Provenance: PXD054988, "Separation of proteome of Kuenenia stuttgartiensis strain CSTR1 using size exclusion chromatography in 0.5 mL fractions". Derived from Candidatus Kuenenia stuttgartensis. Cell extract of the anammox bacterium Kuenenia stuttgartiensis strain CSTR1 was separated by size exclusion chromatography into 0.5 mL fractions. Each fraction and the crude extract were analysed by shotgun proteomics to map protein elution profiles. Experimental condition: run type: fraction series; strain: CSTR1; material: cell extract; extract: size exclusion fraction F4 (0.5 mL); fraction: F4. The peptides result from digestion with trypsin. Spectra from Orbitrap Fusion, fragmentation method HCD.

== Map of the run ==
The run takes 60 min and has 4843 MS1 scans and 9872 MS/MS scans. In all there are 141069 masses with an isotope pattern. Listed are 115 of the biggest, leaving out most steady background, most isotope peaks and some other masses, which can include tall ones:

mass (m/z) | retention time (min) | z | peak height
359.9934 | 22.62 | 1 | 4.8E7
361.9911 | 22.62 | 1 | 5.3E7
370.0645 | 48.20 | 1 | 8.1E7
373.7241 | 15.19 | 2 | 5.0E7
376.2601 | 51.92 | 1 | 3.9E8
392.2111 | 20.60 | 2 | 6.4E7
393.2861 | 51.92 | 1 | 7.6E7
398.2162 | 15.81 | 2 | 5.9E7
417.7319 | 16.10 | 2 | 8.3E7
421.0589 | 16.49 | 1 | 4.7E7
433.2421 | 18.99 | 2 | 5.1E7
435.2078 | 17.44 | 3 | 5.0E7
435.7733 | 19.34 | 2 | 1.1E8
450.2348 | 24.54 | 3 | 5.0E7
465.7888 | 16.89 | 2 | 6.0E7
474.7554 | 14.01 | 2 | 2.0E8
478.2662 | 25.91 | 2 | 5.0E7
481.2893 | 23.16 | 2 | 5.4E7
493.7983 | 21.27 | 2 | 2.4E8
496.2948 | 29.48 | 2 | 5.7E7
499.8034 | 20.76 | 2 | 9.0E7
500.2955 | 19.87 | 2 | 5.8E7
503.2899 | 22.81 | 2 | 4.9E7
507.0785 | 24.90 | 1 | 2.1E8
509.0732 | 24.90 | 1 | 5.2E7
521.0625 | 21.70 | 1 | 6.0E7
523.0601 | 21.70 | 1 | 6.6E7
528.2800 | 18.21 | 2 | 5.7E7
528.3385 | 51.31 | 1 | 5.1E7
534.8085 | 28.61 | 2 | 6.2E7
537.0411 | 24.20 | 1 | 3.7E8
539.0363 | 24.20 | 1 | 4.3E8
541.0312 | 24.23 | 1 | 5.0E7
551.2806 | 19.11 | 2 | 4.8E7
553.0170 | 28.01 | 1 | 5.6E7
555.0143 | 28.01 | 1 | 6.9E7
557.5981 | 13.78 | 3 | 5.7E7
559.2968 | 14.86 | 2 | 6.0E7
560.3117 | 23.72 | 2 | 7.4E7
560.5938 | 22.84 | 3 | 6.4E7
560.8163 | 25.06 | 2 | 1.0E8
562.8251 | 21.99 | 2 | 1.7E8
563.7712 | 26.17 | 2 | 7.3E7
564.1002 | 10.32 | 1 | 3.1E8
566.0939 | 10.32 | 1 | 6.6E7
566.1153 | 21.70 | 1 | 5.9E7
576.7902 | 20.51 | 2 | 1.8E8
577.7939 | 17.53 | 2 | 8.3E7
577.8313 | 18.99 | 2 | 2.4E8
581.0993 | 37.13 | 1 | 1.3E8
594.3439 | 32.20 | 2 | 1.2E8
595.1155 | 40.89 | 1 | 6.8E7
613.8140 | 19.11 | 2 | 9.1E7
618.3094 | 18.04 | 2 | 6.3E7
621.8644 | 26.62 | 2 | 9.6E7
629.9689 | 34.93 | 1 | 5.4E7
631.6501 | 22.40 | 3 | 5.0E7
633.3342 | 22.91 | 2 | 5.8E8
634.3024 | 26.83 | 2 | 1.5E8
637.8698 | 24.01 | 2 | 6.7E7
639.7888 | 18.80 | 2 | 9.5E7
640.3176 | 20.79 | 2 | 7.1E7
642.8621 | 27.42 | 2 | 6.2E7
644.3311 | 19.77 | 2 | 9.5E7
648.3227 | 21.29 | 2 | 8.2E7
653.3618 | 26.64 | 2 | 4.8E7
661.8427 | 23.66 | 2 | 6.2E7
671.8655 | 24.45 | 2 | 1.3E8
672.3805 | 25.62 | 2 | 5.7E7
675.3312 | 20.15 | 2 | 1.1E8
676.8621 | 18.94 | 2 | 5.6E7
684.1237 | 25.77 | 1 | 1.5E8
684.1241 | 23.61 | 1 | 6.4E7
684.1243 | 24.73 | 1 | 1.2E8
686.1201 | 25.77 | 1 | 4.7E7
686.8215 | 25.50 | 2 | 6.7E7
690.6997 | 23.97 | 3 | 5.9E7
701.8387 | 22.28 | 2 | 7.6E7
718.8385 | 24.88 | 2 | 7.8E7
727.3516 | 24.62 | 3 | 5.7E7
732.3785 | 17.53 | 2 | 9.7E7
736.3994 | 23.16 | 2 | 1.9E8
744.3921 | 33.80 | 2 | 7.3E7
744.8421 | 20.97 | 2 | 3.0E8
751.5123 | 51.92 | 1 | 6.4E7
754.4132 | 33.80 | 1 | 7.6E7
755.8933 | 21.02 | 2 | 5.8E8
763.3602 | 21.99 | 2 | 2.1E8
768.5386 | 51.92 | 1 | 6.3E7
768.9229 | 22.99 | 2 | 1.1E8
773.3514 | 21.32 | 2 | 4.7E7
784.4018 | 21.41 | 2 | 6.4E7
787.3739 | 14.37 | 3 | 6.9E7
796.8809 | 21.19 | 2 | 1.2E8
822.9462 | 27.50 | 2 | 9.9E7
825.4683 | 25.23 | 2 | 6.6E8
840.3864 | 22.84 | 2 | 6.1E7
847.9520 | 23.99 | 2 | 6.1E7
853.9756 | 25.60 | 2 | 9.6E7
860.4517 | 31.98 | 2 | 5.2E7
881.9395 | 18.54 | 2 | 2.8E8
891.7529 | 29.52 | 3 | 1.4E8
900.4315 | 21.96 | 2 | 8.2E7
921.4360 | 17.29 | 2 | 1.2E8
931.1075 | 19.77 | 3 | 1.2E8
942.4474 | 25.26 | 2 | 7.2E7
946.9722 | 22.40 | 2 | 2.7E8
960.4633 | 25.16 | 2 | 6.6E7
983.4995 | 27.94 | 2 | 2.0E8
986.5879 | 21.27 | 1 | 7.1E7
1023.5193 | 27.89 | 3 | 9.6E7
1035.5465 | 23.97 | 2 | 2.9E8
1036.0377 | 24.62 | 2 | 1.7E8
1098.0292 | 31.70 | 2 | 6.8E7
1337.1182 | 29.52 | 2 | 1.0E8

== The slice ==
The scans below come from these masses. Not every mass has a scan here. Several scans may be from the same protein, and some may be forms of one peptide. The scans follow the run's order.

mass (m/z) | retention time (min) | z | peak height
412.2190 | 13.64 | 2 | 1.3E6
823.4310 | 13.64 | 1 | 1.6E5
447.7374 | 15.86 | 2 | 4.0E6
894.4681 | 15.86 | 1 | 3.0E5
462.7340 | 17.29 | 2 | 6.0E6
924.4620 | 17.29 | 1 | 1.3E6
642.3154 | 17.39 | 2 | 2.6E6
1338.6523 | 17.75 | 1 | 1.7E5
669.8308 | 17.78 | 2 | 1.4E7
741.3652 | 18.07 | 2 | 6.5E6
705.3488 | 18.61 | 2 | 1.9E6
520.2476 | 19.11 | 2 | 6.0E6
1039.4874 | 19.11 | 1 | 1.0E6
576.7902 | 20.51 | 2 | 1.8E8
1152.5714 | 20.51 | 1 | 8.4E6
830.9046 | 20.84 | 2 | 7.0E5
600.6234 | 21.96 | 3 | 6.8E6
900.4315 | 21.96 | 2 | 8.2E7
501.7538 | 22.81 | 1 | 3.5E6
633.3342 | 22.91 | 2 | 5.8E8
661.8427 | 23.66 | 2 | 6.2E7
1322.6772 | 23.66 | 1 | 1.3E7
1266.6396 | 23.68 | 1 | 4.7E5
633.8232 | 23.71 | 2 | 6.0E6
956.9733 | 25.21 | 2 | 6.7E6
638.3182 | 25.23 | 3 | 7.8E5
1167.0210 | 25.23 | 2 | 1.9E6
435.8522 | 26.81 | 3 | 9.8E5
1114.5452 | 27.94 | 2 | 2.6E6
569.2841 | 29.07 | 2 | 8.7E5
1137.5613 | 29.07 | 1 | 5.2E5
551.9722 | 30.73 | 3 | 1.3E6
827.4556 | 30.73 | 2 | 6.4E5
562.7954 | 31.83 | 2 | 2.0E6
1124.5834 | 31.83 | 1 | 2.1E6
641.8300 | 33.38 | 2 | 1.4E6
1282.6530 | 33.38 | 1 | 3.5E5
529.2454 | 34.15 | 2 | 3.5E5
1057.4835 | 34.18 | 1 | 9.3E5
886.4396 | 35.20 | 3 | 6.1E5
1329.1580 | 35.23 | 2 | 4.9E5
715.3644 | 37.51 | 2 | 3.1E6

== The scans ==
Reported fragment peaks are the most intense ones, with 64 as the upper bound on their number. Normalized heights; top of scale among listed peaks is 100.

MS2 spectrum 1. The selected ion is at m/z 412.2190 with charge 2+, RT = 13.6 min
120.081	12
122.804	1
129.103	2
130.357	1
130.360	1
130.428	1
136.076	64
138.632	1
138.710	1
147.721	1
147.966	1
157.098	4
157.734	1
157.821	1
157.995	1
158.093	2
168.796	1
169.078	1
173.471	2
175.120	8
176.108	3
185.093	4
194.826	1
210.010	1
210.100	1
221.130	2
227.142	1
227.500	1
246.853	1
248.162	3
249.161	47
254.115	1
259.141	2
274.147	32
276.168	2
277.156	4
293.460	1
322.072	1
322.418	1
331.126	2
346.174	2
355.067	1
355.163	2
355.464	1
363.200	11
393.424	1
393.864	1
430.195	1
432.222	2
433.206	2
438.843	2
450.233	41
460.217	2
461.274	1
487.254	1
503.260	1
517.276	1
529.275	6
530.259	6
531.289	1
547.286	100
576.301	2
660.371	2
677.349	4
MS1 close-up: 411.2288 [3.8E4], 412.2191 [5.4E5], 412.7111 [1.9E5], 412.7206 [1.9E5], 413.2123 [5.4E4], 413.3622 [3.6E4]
Peaks accounted for: 175.120 -> y1, 276.168 -> y2, 363.200 -> y3, 450.233 -> y4, 547.286 -> y5, 274.147 -> y5^2, 660.371 -> y6, 277.156 -> b2, 158.093 -> y1-NH3, 346.174 -> y3-NH3, 432.222 -> y4-H2O, 433.206 -> y4-NH3, 529.275 -> y5-H2O, 530.259 -> b5-H2O, 249.161 -> a2, 157.098 -> int. PS-CO, 185.093 -> int. PS, 136.076 -> Y immonium
Call: YLPSSTR
Chance of being right: 0.99
Source protein: S-layer protein (KsCSTR_09970, A0A6G7GLF5, Kuenenia stuttgartiensis)

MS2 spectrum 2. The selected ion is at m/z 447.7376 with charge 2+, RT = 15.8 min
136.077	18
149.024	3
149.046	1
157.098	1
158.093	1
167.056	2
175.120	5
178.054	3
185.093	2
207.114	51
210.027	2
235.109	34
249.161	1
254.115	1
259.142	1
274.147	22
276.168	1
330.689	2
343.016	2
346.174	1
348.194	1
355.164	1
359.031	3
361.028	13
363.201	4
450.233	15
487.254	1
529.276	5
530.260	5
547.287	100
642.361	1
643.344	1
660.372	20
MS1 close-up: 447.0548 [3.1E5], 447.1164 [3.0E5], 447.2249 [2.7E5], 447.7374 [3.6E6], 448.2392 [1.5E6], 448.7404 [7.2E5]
Compared with scan 1, the neutral mass is about 71.04 Da heavier. Shared peaks include that scan's y1, y2, y3, y4, y5, y5^2 and y6. Moved by the same mass: scan 1's b2 to 348.194 (b3 here).
Peaks accounted for: 175.120 -> y1, 276.168 -> y2, 363.201 -> y3, 450.233 -> y4, 547.287 -> y5, 274.147 -> y5^2, 660.372 -> y6, 330.689 -> y6^2, 235.109 -> b2, 348.194 -> b3, 158.093 -> y1-NH3, 259.142 -> y2-NH3, 346.174 -> y3-NH3, 529.276 -> y5-H2O, 530.260 -> y5-NH3, 642.361 -> y6-H2O, 643.344 -> y6-NH3, 207.114 -> a2, 157.098 -> int. PS-CO, 185.093 -> int. PS, 136.077 -> Y immonium
Call: AYLPSSTR
Chance of being right: 0.99
Source protein: S-layer protein (KsCSTR_09970, A0A6G7GLF5, Kuenenia stuttgartiensis)

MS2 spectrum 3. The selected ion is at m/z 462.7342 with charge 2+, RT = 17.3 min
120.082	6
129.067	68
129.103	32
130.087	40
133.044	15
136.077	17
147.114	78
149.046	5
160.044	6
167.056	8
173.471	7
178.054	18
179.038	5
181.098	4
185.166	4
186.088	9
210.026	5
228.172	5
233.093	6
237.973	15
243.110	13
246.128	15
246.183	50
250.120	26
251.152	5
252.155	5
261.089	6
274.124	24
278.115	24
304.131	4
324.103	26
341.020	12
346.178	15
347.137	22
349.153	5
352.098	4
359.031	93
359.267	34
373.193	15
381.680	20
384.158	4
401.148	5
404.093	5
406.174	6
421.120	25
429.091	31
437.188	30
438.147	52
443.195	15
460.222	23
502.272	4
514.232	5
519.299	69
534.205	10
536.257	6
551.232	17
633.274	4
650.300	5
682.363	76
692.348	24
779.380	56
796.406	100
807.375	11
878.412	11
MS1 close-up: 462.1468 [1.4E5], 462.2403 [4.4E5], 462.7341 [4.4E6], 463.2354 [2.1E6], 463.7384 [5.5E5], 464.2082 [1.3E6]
Peaks accounted for: 147.114 -> y1, 246.183 -> y2, 359.267 -> y3, 519.299 -> y4, 682.363 -> y5, 796.406 -> y6, 129.067 -> b2, 243.110 -> b3, 406.174 -> b4, 129.103 -> y1-H2O, 130.087 -> y1-NH3, 228.172 -> y2-H2O, 502.272 -> y4-NH3, 779.380 -> y6-NH3, 186.088 -> int. AN, 246.128 -> int. C[+57.0215]L-CO, 250.120 -> int. NY-CO, 274.124 -> int. C[+57.0215]L, 278.115 -> int. NY, 324.103 -> int. YC[+57.0215], 349.153 -> int. ANY, 373.193 -> int. C[+57.0215]LV, 437.188 -> int. YC[+57.0215]L, 438.147 -> int. NYC[+57.0215], 536.257 -> int. YC[+57.0215]LV, 551.232 -> int. NYC[+57.0215]L, 133.044 -> C(cam) immonium, 136.077 -> Y immonium
Call: GANYC[+57.0215]LVK
Chance of being right: 0.99
Source protein: S-layer protein (KsCSTR_09970, A0A6G7GLF5, Kuenenia stuttgartiensis)

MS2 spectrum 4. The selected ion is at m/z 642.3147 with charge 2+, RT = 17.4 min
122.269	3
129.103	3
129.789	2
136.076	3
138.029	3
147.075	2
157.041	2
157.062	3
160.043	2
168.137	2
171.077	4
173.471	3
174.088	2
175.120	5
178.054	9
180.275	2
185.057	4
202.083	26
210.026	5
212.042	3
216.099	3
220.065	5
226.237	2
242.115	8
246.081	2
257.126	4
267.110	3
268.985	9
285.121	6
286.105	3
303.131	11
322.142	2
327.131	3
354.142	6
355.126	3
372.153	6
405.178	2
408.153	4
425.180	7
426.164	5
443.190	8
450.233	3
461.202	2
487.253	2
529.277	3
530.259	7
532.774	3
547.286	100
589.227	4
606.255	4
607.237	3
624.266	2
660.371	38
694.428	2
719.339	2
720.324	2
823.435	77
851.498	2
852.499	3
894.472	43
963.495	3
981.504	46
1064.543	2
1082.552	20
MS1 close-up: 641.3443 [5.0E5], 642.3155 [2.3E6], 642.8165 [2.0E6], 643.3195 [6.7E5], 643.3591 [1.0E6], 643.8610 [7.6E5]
Against scan 2, the neutral mass is about 389.15 Da heavier. Recurring here: that scan's y1, y4, y5 and y6. Moved by the same mass: that scan's b2 to 624.266 (b6 here).
Peaks accounted for: 175.120 -> y1, 450.233 -> y4, 547.286 -> y5, 660.371 -> y6, 823.435 -> y7, 894.472 -> y8, 981.504 -> y9, 1082.552 -> y10, 202.083 -> b2, 303.131 -> b3, 461.202 -> b5, 624.266 -> b6, 529.277 -> y5-H2O, 530.259 -> y5-NH3, 963.495 -> y9-H2O, 1064.543 -> y10-H2O, 532.774 -> y10-H2O^2, 185.057 -> b2-NH3, 285.121 -> b3-H2O, 286.105 -> b3-NH3, 372.153 -> b4-H2O, 443.190 -> b5-H2O, 606.255 -> b6-H2O, 607.237 -> b6-NH3, 719.339 -> b7-H2O, 720.324 -> b7-NH3, 174.088 -> a2, 216.099 -> int. NT, 322.142 -> int. SAY, 136.076 -> Y immonium
Call: SNTSAYLPSSTR
Chance of being right: 0.99
Source protein: S-layer protein (KsCSTR_09970, A0A6G7GLF5, Kuenenia stuttgartiensis)

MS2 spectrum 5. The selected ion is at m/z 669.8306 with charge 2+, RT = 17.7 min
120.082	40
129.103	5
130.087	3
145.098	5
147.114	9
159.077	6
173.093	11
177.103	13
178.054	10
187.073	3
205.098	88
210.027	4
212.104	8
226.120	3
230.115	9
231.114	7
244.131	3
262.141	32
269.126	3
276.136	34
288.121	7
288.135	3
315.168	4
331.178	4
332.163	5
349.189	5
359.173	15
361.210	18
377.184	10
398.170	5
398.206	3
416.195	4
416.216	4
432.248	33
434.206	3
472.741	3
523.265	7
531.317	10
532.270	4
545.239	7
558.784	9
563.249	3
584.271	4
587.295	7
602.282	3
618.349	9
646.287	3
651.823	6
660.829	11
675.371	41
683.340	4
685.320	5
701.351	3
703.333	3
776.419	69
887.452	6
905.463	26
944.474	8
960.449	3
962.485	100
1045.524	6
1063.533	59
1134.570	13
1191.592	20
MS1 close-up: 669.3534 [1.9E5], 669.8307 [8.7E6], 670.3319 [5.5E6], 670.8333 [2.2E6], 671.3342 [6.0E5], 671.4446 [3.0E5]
Peaks accounted for: 147.114 -> y1, 262.141 -> y2, 361.210 -> y3, 432.248 -> y4, 531.317 -> y5, 618.349 -> y6, 675.371 -> y7, 776.419 -> y8, 905.463 -> y9, 962.485 -> y10, 1063.533 -> y11, 532.270 -> y11^2, 1134.570 -> y12, 1191.592 -> y13, 205.098 -> b2, 276.136 -> b3, 377.184 -> b4, 434.206 -> b5, 563.249 -> b6, 129.103 -> y1-H2O, 130.087 -> y1-NH3, 244.131 -> y2-H2O, 887.452 -> y9-H2O, 944.474 -> y10-H2O, 472.741 -> y10-H2O^2, 1045.524 -> y11-H2O, 523.265 -> y11-H2O^2, 558.784 -> y12-H2O^2, 587.295 -> y13-H2O^2, 359.173 -> b4-H2O, 416.195 -> b5-H2O, 545.239 -> b6-H2O, 646.287 -> b7-H2O, 960.449 -> b11-H2O, 177.103 -> a2, 349.189 -> a4, 660.829 -> p-H2O^2, 145.098 -> int. AT-CO, 159.077 -> int. TG, 173.093 -> int. AT, 187.073 -> int. GE, 212.104 -> int. GAT-H2O, 230.115 -> int. GAT, 288.121 -> int. TGE, 315.168 -> int. GSVA, 120.082 -> F immonium
Call: FGATGETGSVAVDK
Chance of being right: 0.99
Source protein: S-layer protein (KsCSTR_09970, A0A6G7GLF5, Kuenenia stuttgartiensis)

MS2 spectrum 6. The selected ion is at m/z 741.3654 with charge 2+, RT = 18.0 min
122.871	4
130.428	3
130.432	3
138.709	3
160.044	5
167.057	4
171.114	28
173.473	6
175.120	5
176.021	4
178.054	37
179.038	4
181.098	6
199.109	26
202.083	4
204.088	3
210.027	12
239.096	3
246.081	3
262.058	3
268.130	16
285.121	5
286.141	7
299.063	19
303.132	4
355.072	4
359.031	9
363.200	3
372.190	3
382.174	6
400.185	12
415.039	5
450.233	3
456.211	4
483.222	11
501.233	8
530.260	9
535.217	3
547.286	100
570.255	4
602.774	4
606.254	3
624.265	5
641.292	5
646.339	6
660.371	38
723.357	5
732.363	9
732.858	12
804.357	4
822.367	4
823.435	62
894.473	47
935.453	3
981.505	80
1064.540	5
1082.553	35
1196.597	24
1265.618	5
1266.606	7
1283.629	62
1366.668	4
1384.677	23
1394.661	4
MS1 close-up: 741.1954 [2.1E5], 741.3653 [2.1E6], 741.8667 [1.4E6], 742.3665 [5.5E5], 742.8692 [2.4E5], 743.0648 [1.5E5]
Against scan 4, the neutral mass is about 198.10 Da heavier. The peaks in common include scan 4's y1, y4, y5, y6, y7, y8, y9 and y10. Shifted by that mass: scan 4's b2 to 400.185 (b4 here), b3 to 501.233 (b5 here), b6 to 822.367 (b8 here).
Peaks accounted for: 175.120 -> y1, 363.200 -> y3, 450.233 -> y4, 547.286 -> y5, 660.371 -> y6, 823.435 -> y7, 894.473 -> y8, 981.505 -> y9, 1082.553 -> y10, 1196.597 -> y11, 1283.629 -> y12, 1384.677 -> y13, 199.109 -> b2, 286.141 -> b3, 400.185 -> b4, 501.233 -> b5, 822.367 -> b8, 935.453 -> b9, 530.260 -> y5-NH3, 1064.540 -> y10-H2O, 1265.618 -> y12-H2O, 1266.606 -> y12-NH3, 1366.668 -> y13-H2O, 181.098 -> b2-H2O, 268.130 -> b3-H2O, 382.174 -> b4-H2O, 483.222 -> b5-H2O, 570.255 -> b6-H2O, 641.292 -> b7-H2O, 804.357 -> b8-H2O, 171.114 -> a2, 372.190 -> a4, 732.363 -> p-H2O^2, 732.858 -> p-NH3^2, 202.083 -> int. SN, 285.121 -> int. TSN-H2O, 303.132 -> int. TSN
Call: PTSNTSAYLPSSTR
Chance of being right: 0.99
Source protein: S-layer protein (KsCSTR_09970, A0A6G7GLF5, Kuenenia stuttgartiensis)

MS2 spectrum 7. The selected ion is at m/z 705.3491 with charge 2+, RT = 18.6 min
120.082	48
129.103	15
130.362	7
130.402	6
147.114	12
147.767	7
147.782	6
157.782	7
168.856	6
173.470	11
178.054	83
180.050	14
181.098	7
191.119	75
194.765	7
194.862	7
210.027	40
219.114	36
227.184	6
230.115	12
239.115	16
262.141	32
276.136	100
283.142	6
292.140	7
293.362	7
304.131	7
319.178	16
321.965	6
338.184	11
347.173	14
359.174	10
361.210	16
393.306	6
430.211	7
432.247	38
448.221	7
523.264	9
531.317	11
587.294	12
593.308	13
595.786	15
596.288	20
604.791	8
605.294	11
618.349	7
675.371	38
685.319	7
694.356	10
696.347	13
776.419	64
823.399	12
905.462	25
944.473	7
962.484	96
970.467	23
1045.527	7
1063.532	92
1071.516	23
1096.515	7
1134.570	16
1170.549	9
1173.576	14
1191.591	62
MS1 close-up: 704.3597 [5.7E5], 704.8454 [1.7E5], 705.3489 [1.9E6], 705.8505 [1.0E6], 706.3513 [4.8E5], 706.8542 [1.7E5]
Against scan 5, the neutral mass is about 71.04 Da heavier. Shared peaks include that scan's y6, y7, y8, y9, y10, y11, y12 and y13. Moved by the same mass: that scan's b2 to 276.136 (b3 here), b3 to 347.173 (b4 here), b4 to 448.221 (b5 here).
Peaks accounted for: 147.114 -> y1, 262.141 -> y2, 361.210 -> y3, 432.247 -> y4, 531.317 -> y5, 618.349 -> y6, 675.371 -> y7, 776.419 -> y8, 905.462 -> y9, 962.484 -> y10, 1063.532 -> y11, 1134.570 -> y12, 1191.591 -> y13, 219.114 -> b2, 276.136 -> b3, 347.173 -> b4, 448.221 -> b5, 129.103 -> y1-H2O, 944.473 -> y10-H2O, 1045.527 -> y11-H2O, 523.264 -> y11-H2O^2, 1173.576 -> y13-H2O, 587.294 -> y13-H2O^2, 430.211 -> b5-H2O, 191.119 -> a2, 319.178 -> a4, 696.347 -> p-H2O^2, 230.115 -> int. GAT, 120.082 -> F immonium
Call: AFGATGETGSVAVDK
Chance of being right: 0.99
Source protein: S-layer protein (KsCSTR_09970, A0A6G7GLF5, Kuenenia stuttgartiensis)

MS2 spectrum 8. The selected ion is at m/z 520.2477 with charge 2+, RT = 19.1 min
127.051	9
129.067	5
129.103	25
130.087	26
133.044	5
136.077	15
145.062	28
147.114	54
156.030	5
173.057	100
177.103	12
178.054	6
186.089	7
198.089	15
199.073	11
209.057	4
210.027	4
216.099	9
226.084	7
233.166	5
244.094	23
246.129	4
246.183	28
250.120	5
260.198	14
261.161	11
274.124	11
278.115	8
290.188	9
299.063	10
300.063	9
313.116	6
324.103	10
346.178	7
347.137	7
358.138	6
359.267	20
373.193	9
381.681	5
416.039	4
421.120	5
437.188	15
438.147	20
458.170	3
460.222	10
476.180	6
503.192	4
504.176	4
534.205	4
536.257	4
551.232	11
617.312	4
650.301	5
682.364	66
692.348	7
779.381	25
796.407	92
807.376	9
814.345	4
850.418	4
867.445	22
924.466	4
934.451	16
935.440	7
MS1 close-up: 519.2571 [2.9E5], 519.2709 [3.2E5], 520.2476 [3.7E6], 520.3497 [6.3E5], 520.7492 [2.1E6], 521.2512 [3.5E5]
Relative to scan 3, the neutral mass is about 115.03 Da heavier. Recurring here: that scan's y1, y2, y3, y5 and y6. Moved by the same mass: that scan's b2 to 244.094 (b3 here), b3 to 358.138 (b4 here).
Peaks accounted for: 147.114 -> y1, 246.183 -> y2, 359.267 -> y3, 682.364 -> y5, 796.407 -> y6, 867.445 -> y7, 924.466 -> y8, 173.057 -> b2, 244.094 -> b3, 358.138 -> b4, 129.103 -> y1-H2O, 130.087 -> y1-NH3, 779.381 -> y6-NH3, 850.418 -> y7-NH3, 226.084 -> b3-H2O, 503.192 -> b5-H2O, 504.176 -> b5-NH3, 145.062 -> a2, 216.099 -> a3, 129.067 -> int. GA, 186.089 -> int. AN, 246.129 -> int. C[+57.0215]L-CO, 250.120 -> int. NY-CO, 274.124 -> int. C[+57.0215]L, 278.115 -> int. NY, 324.103 -> int. YC[+57.0215], 373.193 -> int. C[+57.0215]LV, 437.188 -> int. YC[+57.0215]L, 438.147 -> int. NYC[+57.0215], 536.257 -> int. YC[+57.0215]LV, 551.232 -> int. NYC[+57.0215]L, 133.044 -> C(cam) immonium, 136.077 -> Y immonium
Call: DGANYC[+57.0215]LVK
Chance of being right: 0.99
Source protein: S-layer protein (KsCSTR_09970, A0A6G7GLF5, Kuenenia stuttgartiensis)

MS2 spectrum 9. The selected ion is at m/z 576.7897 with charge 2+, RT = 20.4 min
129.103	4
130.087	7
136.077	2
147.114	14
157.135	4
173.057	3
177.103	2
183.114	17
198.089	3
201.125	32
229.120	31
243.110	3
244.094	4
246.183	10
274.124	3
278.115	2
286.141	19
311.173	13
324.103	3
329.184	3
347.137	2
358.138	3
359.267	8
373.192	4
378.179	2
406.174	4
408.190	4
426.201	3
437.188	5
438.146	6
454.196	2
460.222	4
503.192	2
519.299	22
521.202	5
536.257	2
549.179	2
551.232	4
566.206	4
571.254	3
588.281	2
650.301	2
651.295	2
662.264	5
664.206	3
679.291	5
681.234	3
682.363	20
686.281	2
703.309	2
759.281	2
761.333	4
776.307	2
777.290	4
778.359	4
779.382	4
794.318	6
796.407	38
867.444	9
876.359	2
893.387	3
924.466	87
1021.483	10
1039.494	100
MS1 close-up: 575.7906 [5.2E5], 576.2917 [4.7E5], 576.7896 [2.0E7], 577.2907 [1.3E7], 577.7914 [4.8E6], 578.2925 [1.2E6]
Compared with scan 8, this peptide measures about 113.08 Da heavier. Recurring here: that scan's y1, y2, y3, y5, y6, y7 and y8. Moved by the same mass: scan 8's b2 to 286.141 (b3 here).
Peaks accounted for: 147.114 -> y1, 246.183 -> y2, 359.267 -> y3, 519.299 -> y4, 682.363 -> y5, 796.407 -> y6, 867.444 -> y7, 924.466 -> y8, 1039.494 -> y9, 229.120 -> b2, 286.141 -> b3, 794.318 -> b7, 129.103 -> y1-H2O, 130.087 -> y1-NH3, 779.382 -> y6-NH3, 1021.483 -> y9-H2O, 454.196 -> b5-NH3, 776.307 -> b7-H2O, 777.290 -> b7-NH3, 201.125 -> a2, 173.057 -> int. DG, 243.110 -> int. GAN, 244.094 -> int. DGA, 274.124 -> int. C[+57.0215]L, 278.115 -> int. NY, 324.103 -> int. YC[+57.0215], 358.138 -> int. DGAN, 373.192 -> int. C[+57.0215]LV, 406.174 -> int. GANY, 437.188 -> int. YC[+57.0215]L, 438.146 -> int. NYC[+57.0215], 536.257 -> int. YC[+57.0215]LV, 551.232 -> int. NYC[+57.0215]L, 136.077 -> Y immonium
Call: IDGANYC[+57.0215]LVK
Chance of being right: 0.99
Source protein: S-layer protein (KsCSTR_09970, A0A6G7GLF5, Kuenenia stuttgartiensis)

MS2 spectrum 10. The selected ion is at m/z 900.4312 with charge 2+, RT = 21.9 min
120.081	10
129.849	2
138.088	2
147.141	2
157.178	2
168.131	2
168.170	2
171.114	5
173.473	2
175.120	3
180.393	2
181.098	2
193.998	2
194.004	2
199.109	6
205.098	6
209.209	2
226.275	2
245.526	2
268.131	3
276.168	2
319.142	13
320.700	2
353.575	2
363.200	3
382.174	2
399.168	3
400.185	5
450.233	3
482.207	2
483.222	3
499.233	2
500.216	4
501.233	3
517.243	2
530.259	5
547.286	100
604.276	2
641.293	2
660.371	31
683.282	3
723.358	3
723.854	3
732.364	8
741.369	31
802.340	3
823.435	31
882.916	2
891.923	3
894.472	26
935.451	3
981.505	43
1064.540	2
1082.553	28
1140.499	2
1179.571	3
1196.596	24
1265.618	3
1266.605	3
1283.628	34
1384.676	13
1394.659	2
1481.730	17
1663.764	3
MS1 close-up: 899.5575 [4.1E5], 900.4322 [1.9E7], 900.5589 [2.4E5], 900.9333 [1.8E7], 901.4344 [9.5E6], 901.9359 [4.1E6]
Relative to scan 6, the neutral mass is about 318.13 Da heavier. Shared peaks include scan 6's y6, y7, y8, y9, y10, y11, y12 and y13. Shifted by that mass: that scan's b2 to 517.243 (b5 here), b3 to 604.276 (b6 here), b8 to 1140.499 (b11 here).
Peaks accounted for: 175.120 -> y1, 276.168 -> y2, 363.200 -> y3, 450.233 -> y4, 547.286 -> y5, 660.371 -> y6, 823.435 -> y7, 894.472 -> y8, 981.505 -> y9, 1082.553 -> y10, 1196.596 -> y11, 1283.628 -> y12, 1384.676 -> y13, 1481.730 -> y14, 741.369 -> y14^2, 205.098 -> b2, 319.142 -> b3, 517.243 -> b5, 604.276 -> b6, 1140.499 -> b11, 530.259 -> y5-NH3, 1064.540 -> y10-H2O, 1179.571 -> y11-NH3, 1265.618 -> y12-H2O, 1266.605 -> y12-NH3, 732.364 -> y14-H2O^2, 399.168 -> b4-NH3, 499.233 -> b5-H2O, 500.216 -> b5-NH3, 802.340 -> b8-NH3, 891.923 -> p-NH3^2, 171.114 -> int. PT-CO, 181.098 -> int. PT-H2O, 199.109 -> int. PT, 400.185 -> int. NPTS, 501.233 -> int. PTSNT, 120.081 -> F immonium
Call: FGNPTSNTSAYLPSSTR
Chance of being right: 0.99
Source protein: S-layer protein (KsCSTR_09970, A0A6G7GLF5, Kuenenia stuttgartiensis)

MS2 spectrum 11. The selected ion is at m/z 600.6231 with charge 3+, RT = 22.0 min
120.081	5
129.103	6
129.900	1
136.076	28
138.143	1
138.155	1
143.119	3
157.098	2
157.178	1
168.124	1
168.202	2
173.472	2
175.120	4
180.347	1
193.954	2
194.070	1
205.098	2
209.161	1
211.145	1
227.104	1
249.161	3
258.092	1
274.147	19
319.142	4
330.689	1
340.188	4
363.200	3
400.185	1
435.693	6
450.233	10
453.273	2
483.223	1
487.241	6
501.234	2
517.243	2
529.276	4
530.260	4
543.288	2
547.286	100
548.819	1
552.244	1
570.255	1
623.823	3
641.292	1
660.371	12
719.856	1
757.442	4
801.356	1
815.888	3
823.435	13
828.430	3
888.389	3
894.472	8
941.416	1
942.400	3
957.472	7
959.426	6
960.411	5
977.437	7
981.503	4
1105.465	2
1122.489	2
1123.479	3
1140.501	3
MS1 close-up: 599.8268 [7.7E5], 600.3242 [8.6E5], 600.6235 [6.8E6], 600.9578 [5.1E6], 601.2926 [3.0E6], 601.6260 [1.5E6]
Same neutral mass as scan 10, at another charge and at about the same time. The peaks in common include that scan's y1, y3, y4, y5, y6, y7, y8 and y9.
Peaks accounted for: 175.120 -> y1, 363.200 -> y3, 450.233 -> y4, 547.286 -> y5, 274.147 -> y5^2, 660.371 -> y6, 330.689 -> y6^2, 823.435 -> y7, 894.472 -> y8, 981.503 -> y9, 205.098 -> b2, 319.142 -> b3, 517.243 -> b5, 977.437 -> b10, 1140.501 -> b11, 529.276 -> y5-H2O, 530.260 -> y5-NH3, 801.356 -> b8-H2O, 888.389 -> b9-H2O, 959.426 -> b10-H2O, 960.411 -> b10-NH3, 1122.489 -> b11-H2O, 1123.479 -> b11-NH3, 211.145 -> int. LP, 400.185 -> int. NPTS, 501.234 -> int. PTSNT, 120.081 -> F immonium, 136.076 -> Y immonium
Call: FGNPTSNTSAYLPSSTR
Chance of being right: 0.99
Source protein: S-layer protein (KsCSTR_09970, A0A6G7GLF5, Kuenenia stuttgartiensis)

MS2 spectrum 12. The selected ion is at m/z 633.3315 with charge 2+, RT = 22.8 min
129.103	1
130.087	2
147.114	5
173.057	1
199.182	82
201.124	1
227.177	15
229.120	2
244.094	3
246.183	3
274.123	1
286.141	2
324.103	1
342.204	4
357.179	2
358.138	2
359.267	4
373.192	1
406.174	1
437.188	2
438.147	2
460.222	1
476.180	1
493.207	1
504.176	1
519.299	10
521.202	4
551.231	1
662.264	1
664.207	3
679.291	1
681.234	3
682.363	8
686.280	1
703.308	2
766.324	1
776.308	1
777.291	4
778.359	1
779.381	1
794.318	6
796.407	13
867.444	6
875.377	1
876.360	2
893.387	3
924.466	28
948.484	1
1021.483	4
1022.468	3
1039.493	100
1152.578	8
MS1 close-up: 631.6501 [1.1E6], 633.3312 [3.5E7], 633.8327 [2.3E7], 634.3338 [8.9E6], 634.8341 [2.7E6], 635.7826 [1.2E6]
Against scan 9, this peptide measures about 113.08 Da heavier. The peaks in common include that scan's y2, y3, y4, y5, y6, y7, y8 and y9. Moved by the same mass: that scan's b2 to 342.204 (b3 here).
Peaks accounted for: 147.114 -> y1, 246.183 -> y2, 359.267 -> y3, 519.299 -> y4, 682.363 -> y5, 796.407 -> y6, 867.444 -> y7, 924.466 -> y8, 1039.493 -> y9, 1152.578 -> y10, 227.177 -> b2, 342.204 -> b3, 129.103 -> y1-H2O, 130.087 -> y1-NH3, 779.381 -> y6-NH3, 1021.483 -> y9-H2O, 1022.468 -> y9-NH3, 199.182 -> a2, 173.057 -> int. DG, 201.124 -> int. ID-CO, 229.120 -> int. ID, 244.094 -> int. DGA, 274.123 -> int. C[+57.0215]L, 286.141 -> int. IDG, 324.103 -> int. YC[+57.0215], 357.179 -> int. IDGA, 358.138 -> int. DGAN, 373.192 -> int. C[+57.0215]LV, 406.174 -> int. GANY, 437.188 -> int. YC[+57.0215]L, 438.147 -> int. NYC[+57.0215], 551.231 -> int. NYC[+57.0215]L
Call: LIDGANYC[+57.0215]LVK
Chance of being right: 0.99
Source protein: S-layer protein (KsCSTR_09970, A0A6G7GLF5, Kuenenia stuttgartiensis)

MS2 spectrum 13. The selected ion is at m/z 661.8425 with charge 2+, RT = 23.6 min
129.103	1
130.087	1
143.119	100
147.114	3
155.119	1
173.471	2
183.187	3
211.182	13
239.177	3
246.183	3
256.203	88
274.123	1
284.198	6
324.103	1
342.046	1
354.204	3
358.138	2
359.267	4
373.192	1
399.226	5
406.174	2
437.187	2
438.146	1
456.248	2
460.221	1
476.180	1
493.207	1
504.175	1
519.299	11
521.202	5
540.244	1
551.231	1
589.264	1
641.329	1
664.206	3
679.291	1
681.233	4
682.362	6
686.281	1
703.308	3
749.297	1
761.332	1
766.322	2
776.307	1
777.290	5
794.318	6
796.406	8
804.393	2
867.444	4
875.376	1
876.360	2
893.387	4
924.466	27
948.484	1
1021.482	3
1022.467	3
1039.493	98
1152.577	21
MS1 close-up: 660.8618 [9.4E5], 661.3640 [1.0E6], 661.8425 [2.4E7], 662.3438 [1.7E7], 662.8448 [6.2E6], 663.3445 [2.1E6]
Compared with scan 12, the neutral mass is about 57.02 Da heavier. Recurring here: that scan's y3, y4, y5, y6, y7, y8, y9 and y10. Moved by the same mass: that scan's b2 to 284.198, b3 to 399.226.
Peaks accounted for: 147.114 -> y1, 246.183 -> y2, 359.267 -> y3, 519.299 -> y4, 682.362 -> y5, 796.406 -> y6, 867.444 -> y7, 924.466 -> y8, 1039.493 -> y9, 1152.577 -> y10, 284.198 -> b2, 399.226 -> b3, 456.248 -> b4, 641.329 -> b6, 804.393 -> b7, 129.103 -> y1-H2O, 130.087 -> y1-NH3, 1021.482 -> y9-H2O, 1022.467 -> y9-NH3, 143.119 -> a1, 256.203 -> a2, 274.123 -> int. C[+57.0215]L, 324.103 -> int. YC[+57.0215], 358.138 -> int. DGAN, 373.192 -> int. C[+57.0215]LV, 406.174 -> int. GANY, 437.187 -> int. YC[+57.0215]L, 438.146 -> int. NYC[+57.0215], 551.231 -> int. NYC[+57.0215]L
Call: [+57.0215]-LIDGANYC[+57.0215]LVK
Chance of being right: 0.85
Source protein: S-layer protein (KsCSTR_09970, A0A6G7GLF5, Kuenenia stuttgartiensis)

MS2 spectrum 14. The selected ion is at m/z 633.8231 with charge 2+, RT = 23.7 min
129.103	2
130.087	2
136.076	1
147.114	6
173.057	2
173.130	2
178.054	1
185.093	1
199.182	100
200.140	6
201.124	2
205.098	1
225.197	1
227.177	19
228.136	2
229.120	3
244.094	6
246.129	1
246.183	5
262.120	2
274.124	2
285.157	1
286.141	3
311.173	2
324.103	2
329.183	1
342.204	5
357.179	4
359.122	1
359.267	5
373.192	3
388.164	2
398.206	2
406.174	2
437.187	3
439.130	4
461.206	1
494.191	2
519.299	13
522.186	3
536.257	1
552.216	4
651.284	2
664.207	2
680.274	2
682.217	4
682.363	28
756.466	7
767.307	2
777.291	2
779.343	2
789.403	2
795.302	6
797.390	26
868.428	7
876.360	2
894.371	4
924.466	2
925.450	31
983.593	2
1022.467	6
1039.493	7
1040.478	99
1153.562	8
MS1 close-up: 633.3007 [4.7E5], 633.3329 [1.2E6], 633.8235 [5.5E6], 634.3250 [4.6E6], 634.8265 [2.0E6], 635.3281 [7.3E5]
Against scan 12, this peptide measures about 0.98 Da heavier. Recurring here: scan 12's b2, b3, y1, y2, y3, y4 and y5. Moved by the same mass: scan 12's y6 to 797.390, y7 to 868.428, y8 to 925.450, y9 to 1040.478, y10 to 1153.562.
Peaks accounted for: 147.114 -> y1, 246.183 -> y2, 359.267 -> y3, 519.299 -> y4, 682.363 -> y5, 797.390 -> y6, 868.428 -> y7, 925.450 -> y8, 1040.478 -> y9, 1153.562 -> y10, 227.177 -> b2, 342.204 -> b3, 129.103 -> y1-H2O, 130.087 -> y1-NH3, 1022.467 -> y9-H2O, 199.182 -> a2, 173.057 -> int. DG, 201.124 -> int. ID-CO, 229.120 -> int. ID, 244.094 -> int. DGA, 246.129 -> int. C[+57.0215]L-CO, 274.124 -> int. C[+57.0215]L, 286.141 -> int. IDG, 324.103 -> int. YC[+57.0215], 357.179 -> int. IDGA, 359.122 -> int. DGAN[+0.9840], 373.192 -> int. C[+57.0215]LV, 437.187 -> int. YC[+57.0215]L, 439.130 -> int. N[+0.9840]YC[+57.0215], 536.257 -> int. YC[+57.0215]LV, 552.216 -> int. N[+0.9840]YC[+57.0215]L, 136.076 -> Y immonium
Call: LIDGAN[+0.9840]YC[+57.0215]LVK
Chance of being right: 0.99
Source protein: S-layer protein (KsCSTR_09970, A0A6G7GLF5, Kuenenia stuttgartiensis)

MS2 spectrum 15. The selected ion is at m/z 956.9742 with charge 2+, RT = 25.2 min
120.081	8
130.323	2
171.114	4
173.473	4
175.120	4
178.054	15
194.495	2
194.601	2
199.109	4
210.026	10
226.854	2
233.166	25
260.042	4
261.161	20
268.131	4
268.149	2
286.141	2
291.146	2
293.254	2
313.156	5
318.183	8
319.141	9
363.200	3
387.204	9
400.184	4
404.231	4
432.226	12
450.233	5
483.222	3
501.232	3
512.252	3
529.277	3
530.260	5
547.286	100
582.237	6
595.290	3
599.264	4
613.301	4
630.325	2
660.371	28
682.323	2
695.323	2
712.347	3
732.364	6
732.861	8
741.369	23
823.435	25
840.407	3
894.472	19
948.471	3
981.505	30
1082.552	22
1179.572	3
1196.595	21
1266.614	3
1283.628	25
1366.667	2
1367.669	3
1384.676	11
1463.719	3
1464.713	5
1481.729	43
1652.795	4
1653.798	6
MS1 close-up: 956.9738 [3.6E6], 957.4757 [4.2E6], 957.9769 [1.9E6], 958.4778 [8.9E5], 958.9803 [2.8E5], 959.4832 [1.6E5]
Compared with scan 10, the neutral mass is about 113.09 Da heavier. Recurring here: that scan's y8, y9, y10, y11, y12, y13, y14 and y14^2. Shifted by that mass: scan 10's b2 to 318.183 (b3 here), b3 to 432.226 (b4 here), b5 to 630.325 (b6 here).
Peaks accounted for: 175.120 -> y1, 363.200 -> y3, 450.233 -> y4, 547.286 -> y5, 660.371 -> y6, 823.435 -> y7, 894.472 -> y8, 981.505 -> y9, 1082.552 -> y10, 1196.595 -> y11, 1283.628 -> y12, 1384.676 -> y13, 1481.729 -> y14, 741.369 -> y14^2, 1652.795 -> y16, 261.161 -> b2, 318.183 -> b3, 432.226 -> b4, 529.277 -> b5, 630.325 -> b6, 1366.667 -> b13, 1463.719 -> b14, 530.260 -> y5-NH3, 1179.572 -> y11-NH3, 1464.713 -> y14-NH3, 732.364 -> y14-H2O^2, 732.861 -> y14-NH3^2, 512.252 -> b5-NH3, 613.301 -> b6-NH3, 233.166 -> a2, 404.231 -> a4, 948.471 -> p-NH3^2, 171.114 -> int. PT-CO, 199.109 -> int. PT, 268.131 -> int. PTS-H2O, 286.141 -> int. PTS, 319.141 -> int. FGN, 400.184 -> int. NPTS, 501.232 -> int. PTSNT, 120.081 -> F immonium, 1367.669 -> b13 isotope, 1653.798 -> y16 isotope
Call: LFGNPTSNTSAYLPSSTR
Chance of being right: 0.99
Source protein: S-layer protein (KsCSTR_09970, A0A6G7GLF5, Kuenenia stuttgartiensis)

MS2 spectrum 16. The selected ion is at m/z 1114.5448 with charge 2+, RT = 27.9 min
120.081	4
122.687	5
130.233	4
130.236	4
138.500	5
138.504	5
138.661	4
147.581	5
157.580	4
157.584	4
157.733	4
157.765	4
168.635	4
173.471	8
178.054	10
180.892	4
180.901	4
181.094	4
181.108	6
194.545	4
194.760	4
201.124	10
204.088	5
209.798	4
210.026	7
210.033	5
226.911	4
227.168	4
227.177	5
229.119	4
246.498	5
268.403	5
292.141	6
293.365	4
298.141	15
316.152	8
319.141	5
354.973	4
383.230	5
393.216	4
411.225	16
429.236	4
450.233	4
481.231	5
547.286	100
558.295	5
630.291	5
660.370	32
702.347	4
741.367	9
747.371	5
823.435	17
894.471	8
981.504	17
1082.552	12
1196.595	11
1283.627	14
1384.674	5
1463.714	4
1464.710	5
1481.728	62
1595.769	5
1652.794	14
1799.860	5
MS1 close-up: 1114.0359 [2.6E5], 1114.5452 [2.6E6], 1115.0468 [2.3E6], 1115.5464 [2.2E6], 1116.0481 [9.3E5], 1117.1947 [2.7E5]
Relative to scan 15, this peptide measures about 315.14 Da heavier. The peaks in common include that scan's y9, y10, y11, y12, y13, y14, y14^2 and y16. Shifted by that mass: scan 15's b4 to 747.371 (b7 here).
Peaks accounted for: 450.233 -> y4, 547.286 -> y5, 660.370 -> y6, 823.435 -> y7, 894.471 -> y8, 981.504 -> y9, 1082.552 -> y10, 1196.595 -> y11, 1283.627 -> y12, 1384.674 -> y13, 1481.728 -> y14, 741.367 -> y14^2, 1595.769 -> y15, 1652.794 -> y16, 1799.860 -> y17, 229.119 -> b2, 316.152 -> b3, 429.236 -> b4, 747.371 -> b7, 1463.714 -> y14-H2O, 1464.710 -> y14-NH3, 298.141 -> b3-H2O, 411.225 -> b4-H2O, 558.295 -> b5-H2O, 201.124 -> a2, 319.141 -> int. FGN, 120.081 -> F immonium
Call: EVSLFGNPTSNTSAYLPSSTR
Chance of being right: 0.99
Source protein: S-layer protein (KsCSTR_09970, A0A6G7GLF5, Kuenenia stuttgartiensis)

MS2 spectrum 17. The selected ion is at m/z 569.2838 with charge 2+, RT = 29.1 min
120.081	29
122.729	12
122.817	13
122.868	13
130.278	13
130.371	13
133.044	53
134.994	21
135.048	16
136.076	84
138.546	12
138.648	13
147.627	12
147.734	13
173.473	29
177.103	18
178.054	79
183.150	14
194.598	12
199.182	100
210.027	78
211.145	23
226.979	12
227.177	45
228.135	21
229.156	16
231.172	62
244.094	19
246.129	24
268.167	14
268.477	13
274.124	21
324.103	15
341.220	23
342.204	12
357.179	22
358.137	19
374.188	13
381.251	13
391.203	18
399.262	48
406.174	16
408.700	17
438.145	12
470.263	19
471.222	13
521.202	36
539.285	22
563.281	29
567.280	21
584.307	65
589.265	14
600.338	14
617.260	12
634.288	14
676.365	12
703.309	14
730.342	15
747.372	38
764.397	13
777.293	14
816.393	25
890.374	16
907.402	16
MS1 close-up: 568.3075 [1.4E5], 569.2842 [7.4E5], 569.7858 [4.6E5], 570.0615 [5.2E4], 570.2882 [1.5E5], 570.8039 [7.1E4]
Relative to scan 12, this peptide measures about 128.10 Da lighter. Recurring here: that scan's b2 and b3. Shifted by that mass: that scan's y3 to 231.172 (y2 here), y4 to 391.203 (y3 here).
Peaks accounted for: 231.172 -> y2, 391.203 -> y3, 227.177 -> b2, 342.204 -> b3, 470.263 -> b5, 584.307 -> b6, 747.372 -> b7, 907.402 -> b8, 567.280 -> b6-NH3, 730.342 -> b7-NH3, 890.374 -> b8-NH3, 199.182 -> a2, 244.094 -> int. DGA, 357.179 -> int. IDGA, 358.137 -> int. DGAN, 406.174 -> int. GANY, 438.145 -> int. NYC[+57.0215], 133.044 -> C(cam) immonium, 136.076 -> Y immonium
Call: LIDGANYC[+57.0215]LV
Chance of being right: 0.99
Source protein: S-layer protein (KsCSTR_09970, A0A6G7GLF5, Kuenenia stuttgartiensis)

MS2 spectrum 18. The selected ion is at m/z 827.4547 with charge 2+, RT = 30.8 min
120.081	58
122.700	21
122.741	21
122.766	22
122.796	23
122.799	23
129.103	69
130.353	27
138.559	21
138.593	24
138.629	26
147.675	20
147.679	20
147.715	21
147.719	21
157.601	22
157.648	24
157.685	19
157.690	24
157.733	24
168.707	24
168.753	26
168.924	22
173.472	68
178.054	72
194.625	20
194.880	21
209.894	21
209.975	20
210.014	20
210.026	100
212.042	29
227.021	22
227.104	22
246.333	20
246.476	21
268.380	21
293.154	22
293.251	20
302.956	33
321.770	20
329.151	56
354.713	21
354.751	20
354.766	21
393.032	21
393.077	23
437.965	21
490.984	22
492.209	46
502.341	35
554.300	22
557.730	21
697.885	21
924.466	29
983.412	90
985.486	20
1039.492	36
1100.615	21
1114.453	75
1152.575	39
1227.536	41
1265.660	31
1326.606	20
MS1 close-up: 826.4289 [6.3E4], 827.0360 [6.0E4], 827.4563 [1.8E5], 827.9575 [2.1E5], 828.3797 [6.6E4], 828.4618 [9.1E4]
Compared with scan 13, this peptide measures about 331.22 Da heavier. Recurring here: that scan's y8, y9 and y10.
Peaks accounted for: 924.466 -> y8, 1039.492 -> y9, 1152.575 -> y10, 1265.660 -> y11, 502.341 -> b4, 129.103 -> y1-H2O, 120.081 -> F immonium
Call: IFKLIDGANYC[+57.0215]LVK
Chance of being right: 0.90
Source protein: S-layer protein (KsCSTR_09970, A0A6G7GLF5, Kuenenia stuttgartiensis)

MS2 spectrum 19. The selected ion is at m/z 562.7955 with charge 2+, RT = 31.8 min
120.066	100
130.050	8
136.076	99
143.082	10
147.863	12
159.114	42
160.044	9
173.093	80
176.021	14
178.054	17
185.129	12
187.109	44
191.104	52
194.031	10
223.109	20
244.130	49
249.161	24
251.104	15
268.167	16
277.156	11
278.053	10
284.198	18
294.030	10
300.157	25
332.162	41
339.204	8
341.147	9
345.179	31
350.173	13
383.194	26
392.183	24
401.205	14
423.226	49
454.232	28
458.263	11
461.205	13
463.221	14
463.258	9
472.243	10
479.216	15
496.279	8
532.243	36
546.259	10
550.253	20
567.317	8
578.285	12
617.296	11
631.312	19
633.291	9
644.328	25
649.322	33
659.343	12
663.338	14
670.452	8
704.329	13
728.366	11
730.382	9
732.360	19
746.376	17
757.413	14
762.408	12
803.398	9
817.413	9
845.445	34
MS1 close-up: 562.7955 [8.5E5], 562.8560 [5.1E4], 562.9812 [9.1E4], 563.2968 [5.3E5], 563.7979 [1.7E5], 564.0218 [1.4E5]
Peaks accounted for: 120.066 -> y1, 191.104 -> y2, 187.109 -> b2, 350.173 -> b3, 463.258 -> b4, 578.285 -> b5, 649.322 -> b6, 762.408 -> b7, 173.093 -> y2-H2O, 244.130 -> y3-H2O, 345.179 -> y4-H2O, 458.263 -> y5-H2O, 644.328 -> y7-H2O, 757.413 -> y8-H2O, 332.162 -> b3-H2O, 631.312 -> b6-H2O, 845.445 -> b8-H2O, 159.114 -> a2, 143.082 -> int. AA, 185.129 -> int. AL, 223.109 -> int. SY-CO, 249.161 -> int. YL-CO, 251.104 -> int. SY, 277.156 -> int. YL, 300.157 -> int. LDA, 392.183 -> int. YLD, 401.205 -> int. DALT, 463.221 -> int. YLDA, 479.216 -> int. SYLD, 136.076 -> Y immonium
Call: VSYLDALTAAT
Chance of being right: 0.99
Source protein: S-layer protein (KsCSTR_09970, A0A6G7GLF5, Kuenenia stuttgartiensis)

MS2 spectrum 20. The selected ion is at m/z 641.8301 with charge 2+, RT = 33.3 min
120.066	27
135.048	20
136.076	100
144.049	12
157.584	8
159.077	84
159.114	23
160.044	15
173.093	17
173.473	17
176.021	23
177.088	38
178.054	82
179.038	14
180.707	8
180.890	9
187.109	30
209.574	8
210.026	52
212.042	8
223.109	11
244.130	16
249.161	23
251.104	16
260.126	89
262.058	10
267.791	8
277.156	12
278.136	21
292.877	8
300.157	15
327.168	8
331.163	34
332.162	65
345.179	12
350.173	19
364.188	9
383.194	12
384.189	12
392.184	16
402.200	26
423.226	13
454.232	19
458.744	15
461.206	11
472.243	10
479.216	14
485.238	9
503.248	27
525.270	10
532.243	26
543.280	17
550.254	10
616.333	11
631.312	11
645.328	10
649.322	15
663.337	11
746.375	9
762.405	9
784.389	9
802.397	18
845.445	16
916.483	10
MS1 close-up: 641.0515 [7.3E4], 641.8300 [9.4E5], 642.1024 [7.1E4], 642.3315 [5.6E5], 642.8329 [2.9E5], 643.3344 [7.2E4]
Compared with scan 19, the neutral mass is about 158.07 Da heavier. Shared peaks include that scan's b2, b3, b6, b7 and y1.
Peaks accounted for: 120.066 -> y1, 177.088 -> y2, 278.136 -> y3, 187.109 -> b2, 350.173 -> b3, 649.322 -> b6, 762.405 -> b7, 159.077 -> y2-H2O, 260.126 -> y3-H2O, 331.163 -> y4-H2O, 402.200 -> y5-H2O, 503.248 -> y6-H2O, 616.333 -> y7-H2O, 802.397 -> y9-H2O, 332.162 -> b3-H2O, 631.312 -> b6-H2O, 845.445 -> b8-H2O, 916.483 -> b9-H2O, 159.114 -> a2, 173.093 -> int. TA, 223.109 -> int. SY-CO, 244.130 -> int. TAA, 249.161 -> int. YL-CO, 251.104 -> int. SY, 277.156 -> int. YL, 300.157 -> int. LDA, 345.179 -> int. TAAT, 364.188 -> int. SYL, 392.184 -> int. YLD, 479.216 -> int. SYLD, 136.076 -> Y immonium
Call: VSYLDALTAATGT
Chance of being right: 0.99
Source protein: S-layer protein (KsCSTR_09970, A0A6G7GLF5, Kuenenia stuttgartiensis)

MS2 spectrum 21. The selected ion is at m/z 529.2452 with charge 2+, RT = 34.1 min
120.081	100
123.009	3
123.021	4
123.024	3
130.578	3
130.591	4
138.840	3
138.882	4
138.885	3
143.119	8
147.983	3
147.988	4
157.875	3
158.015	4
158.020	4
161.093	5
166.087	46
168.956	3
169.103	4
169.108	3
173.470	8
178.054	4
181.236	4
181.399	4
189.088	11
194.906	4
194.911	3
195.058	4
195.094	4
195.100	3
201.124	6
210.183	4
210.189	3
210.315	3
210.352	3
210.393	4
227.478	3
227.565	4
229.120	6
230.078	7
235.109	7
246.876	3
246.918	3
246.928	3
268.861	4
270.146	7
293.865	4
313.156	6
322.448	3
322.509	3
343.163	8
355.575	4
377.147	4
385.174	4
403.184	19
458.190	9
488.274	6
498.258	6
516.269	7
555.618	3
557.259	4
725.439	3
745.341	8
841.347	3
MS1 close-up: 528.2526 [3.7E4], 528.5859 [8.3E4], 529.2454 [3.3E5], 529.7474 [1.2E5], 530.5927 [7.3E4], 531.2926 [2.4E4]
Peaks accounted for: 166.087 -> y1, 313.156 -> y2, 189.088 -> b2, 403.184 -> b4, 516.269 -> b5, 745.341 -> b7, 270.146 -> b3-H2O, 385.174 -> b4-H2O, 498.258 -> b5-H2O, 161.093 -> a2, 488.274 -> a5, 201.124 -> int. DI-CO, 229.120 -> int. DI, 230.078 -> int. ND, 343.163 -> int. DIN, 377.147 -> int. NDF, 458.190 -> int. DIND, 120.081 -> F immonium
Call: TSVDINDFF
Chance of being right: 0.98
Source protein: S-layer protein (KsCSTR_09970, A0A6G7GLF5, Kuenenia stuttgartiensis)

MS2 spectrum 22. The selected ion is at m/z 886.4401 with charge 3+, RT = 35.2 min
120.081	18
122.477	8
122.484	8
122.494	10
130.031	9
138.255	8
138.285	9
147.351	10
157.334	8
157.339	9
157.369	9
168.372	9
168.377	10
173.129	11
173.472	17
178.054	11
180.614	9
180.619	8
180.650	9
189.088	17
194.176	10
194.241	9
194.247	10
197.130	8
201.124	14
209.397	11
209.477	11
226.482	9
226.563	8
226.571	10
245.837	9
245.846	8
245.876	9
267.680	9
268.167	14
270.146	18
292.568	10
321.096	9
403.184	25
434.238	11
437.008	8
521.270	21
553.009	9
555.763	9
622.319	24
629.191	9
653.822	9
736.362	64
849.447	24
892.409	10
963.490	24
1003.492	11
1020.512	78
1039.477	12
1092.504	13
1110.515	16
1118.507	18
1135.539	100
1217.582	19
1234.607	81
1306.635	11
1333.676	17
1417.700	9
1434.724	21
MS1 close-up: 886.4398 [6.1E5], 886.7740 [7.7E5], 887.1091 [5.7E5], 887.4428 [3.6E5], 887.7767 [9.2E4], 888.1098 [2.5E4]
Peaks accounted for: 434.238 -> y4, 521.270 -> y5, 622.319 -> y6, 736.362 -> y7, 849.447 -> y8, 963.490 -> y9, 1020.512 -> y10, 1135.539 -> y11, 1234.607 -> y12, 1333.676 -> y13, 1434.724 -> y14, 189.088 -> b2, 403.184 -> b4, 892.409 -> b8, 1039.477 -> b9, 1110.515 -> b10, 1003.492 -> y10-NH3, 1118.507 -> y11-NH3, 1217.582 -> y12-NH3, 1417.700 -> y14-NH3, 270.146 -> b3-H2O, 1092.504 -> b10-H2O, 1306.635 -> b12-H2O, 173.129 -> int. TV-CO, 201.124 -> int. TV, 120.081 -> F immonium
Call: TSVDINDFFAITVVDGNLNTSSTAR
Chance of being right: 0.99
Source protein: S-layer protein (KsCSTR_09970, A0A6G7GLF5, Kuenenia stuttgartiensis)

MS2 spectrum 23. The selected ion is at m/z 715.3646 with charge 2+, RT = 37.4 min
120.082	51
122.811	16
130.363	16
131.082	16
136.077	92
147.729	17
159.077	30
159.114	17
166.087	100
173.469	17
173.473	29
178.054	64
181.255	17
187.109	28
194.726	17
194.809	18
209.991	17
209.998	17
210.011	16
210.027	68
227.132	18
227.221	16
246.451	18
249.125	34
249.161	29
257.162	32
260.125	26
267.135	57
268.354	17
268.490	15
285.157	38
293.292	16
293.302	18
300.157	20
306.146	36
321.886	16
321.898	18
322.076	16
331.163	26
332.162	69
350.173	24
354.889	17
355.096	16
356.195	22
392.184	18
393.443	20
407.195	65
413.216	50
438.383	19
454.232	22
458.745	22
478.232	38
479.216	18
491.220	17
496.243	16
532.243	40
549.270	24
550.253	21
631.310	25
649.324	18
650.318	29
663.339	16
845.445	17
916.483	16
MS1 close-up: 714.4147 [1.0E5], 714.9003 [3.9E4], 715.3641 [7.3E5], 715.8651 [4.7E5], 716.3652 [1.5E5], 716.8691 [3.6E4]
Against scan 20, this peptide measures about 147.07 Da heavier. The peaks in common include scan 20's b2, b3 and b6. Moved by the same mass: scan 20's y1 to 267.135 (y2 here).
Peaks accounted for: 166.087 -> y1, 267.135 -> y2, 496.243 -> y5, 187.109 -> b2, 350.173 -> b3, 649.324 -> b6, 249.125 -> y2-H2O, 306.146 -> y3-H2O, 407.195 -> y4-H2O, 478.232 -> y5-H2O, 549.270 -> y6-H2O, 650.318 -> y7-H2O, 332.162 -> b3-H2O, 631.310 -> b6-H2O, 845.445 -> b8-H2O, 916.483 -> b9-H2O, 159.114 -> a2, 131.082 -> int. TG-CO, 159.077 -> int. TG, 260.125 -> int. TGT, 300.157 -> int. LDA, 331.163 -> int. ATGT, 392.184 -> int. YLD, 479.216 -> int. SYLD, 120.082 -> F immonium, 136.077 -> Y immonium
Call: VSYLDALTAATGTF
Chance of being right: 0.90
Source protein: S-layer protein (KsCSTR_09970, A0A6G7GLF5, Kuenenia stuttgartiensis)

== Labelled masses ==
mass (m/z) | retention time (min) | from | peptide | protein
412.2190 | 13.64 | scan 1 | YLPSSTR | S-layer protein (A0A6G7GLF5)
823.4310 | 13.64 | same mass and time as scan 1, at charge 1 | YLPSSTR | S-layer protein (A0A6G7GLF5)
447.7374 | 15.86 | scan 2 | AYLPSSTR | S-layer protein (A0A6G7GLF5)
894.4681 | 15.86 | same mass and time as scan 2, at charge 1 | AYLPSSTR | S-layer protein (A0A6G7GLF5)
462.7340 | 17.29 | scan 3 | GANYC[+57.0215]LVK | S-layer protein (A0A6G7GLF5)
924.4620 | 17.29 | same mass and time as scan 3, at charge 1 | GANYC[+57.0215]LVK | S-layer protein (A0A6G7GLF5)
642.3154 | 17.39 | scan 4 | SNTSAYLPSSTR | S-layer protein (A0A6G7GLF5)
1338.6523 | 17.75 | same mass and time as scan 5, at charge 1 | FGATGETGSVAVDK | S-layer protein (A0A6G7GLF5)
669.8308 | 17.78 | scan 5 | FGATGETGSVAVDK | S-layer protein (A0A6G7GLF5)
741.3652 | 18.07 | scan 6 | PTSNTSAYLPSSTR | S-layer protein (A0A6G7GLF5)
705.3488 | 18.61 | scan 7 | AFGATGETGSVAVDK | S-layer protein (A0A6G7GLF5)
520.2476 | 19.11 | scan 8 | DGANYC[+57.0215]LVK | S-layer protein (A0A6G7GLF5)
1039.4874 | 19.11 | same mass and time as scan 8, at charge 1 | DGANYC[+57.0215]LVK | S-layer protein (A0A6G7GLF5)
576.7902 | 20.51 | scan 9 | IDGANYC[+57.0215]LVK | S-layer protein (A0A6G7GLF5)
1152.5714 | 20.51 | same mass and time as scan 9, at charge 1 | IDGANYC[+57.0215]LVK | S-layer protein (A0A6G7GLF5)
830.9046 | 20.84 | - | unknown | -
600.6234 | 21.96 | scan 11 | FGNPTSNTSAYLPSSTR | S-layer protein (A0A6G7GLF5)
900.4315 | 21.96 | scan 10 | FGNPTSNTSAYLPSSTR | S-layer protein (A0A6G7GLF5)
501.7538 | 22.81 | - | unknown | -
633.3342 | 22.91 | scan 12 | LIDGANYC[+57.0215]LVK | S-layer protein (A0A6G7GLF5)
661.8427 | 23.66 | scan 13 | [+57.0215]-LIDGANYC[+57.0215]LVK | S-layer protein (A0A6G7GLF5)
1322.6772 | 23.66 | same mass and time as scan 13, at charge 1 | [+57.0215]-LIDGANYC[+57.0215]LVK | S-layer protein (A0A6G7GLF5)
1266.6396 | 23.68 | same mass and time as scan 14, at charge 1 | LIDGAN[+0.9840]YC[+57.0215]LVK | S-layer protein (A0A6G7GLF5)
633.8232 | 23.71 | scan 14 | LIDGAN[+0.9840]YC[+57.0215]LVK | S-layer protein (A0A6G7GLF5)
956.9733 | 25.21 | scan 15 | LFGNPTSNTSAYLPSSTR | S-layer protein (A0A6G7GLF5)
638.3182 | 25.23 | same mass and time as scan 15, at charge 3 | LFGNPTSNTSAYLPSSTR | S-layer protein (A0A6G7GLF5)
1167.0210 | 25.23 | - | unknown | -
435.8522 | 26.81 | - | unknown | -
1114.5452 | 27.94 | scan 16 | EVSLFGNPTSNTSAYLPSSTR | S-layer protein (A0A6G7GLF5)
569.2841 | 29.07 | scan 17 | LIDGANYC[+57.0215]LV | S-layer protein (A0A6G7GLF5)
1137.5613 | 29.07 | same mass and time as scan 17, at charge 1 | LIDGANYC[+57.0215]LV | S-layer protein (A0A6G7GLF5)
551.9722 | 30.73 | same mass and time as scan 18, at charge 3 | IFKLIDGANYC[+57.0215]LVK | S-layer protein (A0A6G7GLF5)
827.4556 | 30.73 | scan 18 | IFKLIDGANYC[+57.0215]LVK | S-layer protein (A0A6G7GLF5)
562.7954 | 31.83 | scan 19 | VSYLDALTAAT | S-layer protein (A0A6G7GLF5)
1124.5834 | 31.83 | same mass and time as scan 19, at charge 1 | VSYLDALTAAT | S-layer protein (A0A6G7GLF5)
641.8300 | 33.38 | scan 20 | VSYLDALTAATGT | S-layer protein (A0A6G7GLF5)
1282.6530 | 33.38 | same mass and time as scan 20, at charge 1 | VSYLDALTAATGT | S-layer protein (A0A6G7GLF5)
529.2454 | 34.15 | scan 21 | TSVDINDFF | S-layer protein (A0A6G7GLF5)
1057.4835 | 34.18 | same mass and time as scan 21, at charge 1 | TSVDINDFF | S-layer protein (A0A6G7GLF5)
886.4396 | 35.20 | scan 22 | TSVDINDFFAITVVDGNLNTSSTAR | S-layer protein (A0A6G7GLF5)
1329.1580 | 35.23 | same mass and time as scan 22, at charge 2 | TSVDINDFFAITVVDGNLNTSSTAR | S-layer protein (A0A6G7GLF5)
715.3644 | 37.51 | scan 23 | VSYLDALTAATGTF | S-layer protein (A0A6G7GLF5)

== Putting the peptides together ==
- Scans 1, 2, 3, 4, 5, 6, 7, 8, 9, 10, 11, 12, 13, 14, 15, 16, 17, 18, 19, 20, 21, 22 and 23: 20 peptides of S-layer protein (KsCSTR_09970, A0A6G7GLF5, Kuenenia stuttgartiensis). These scans cover residues 398-432, 481-494 and 502-541 of its 1563 residues.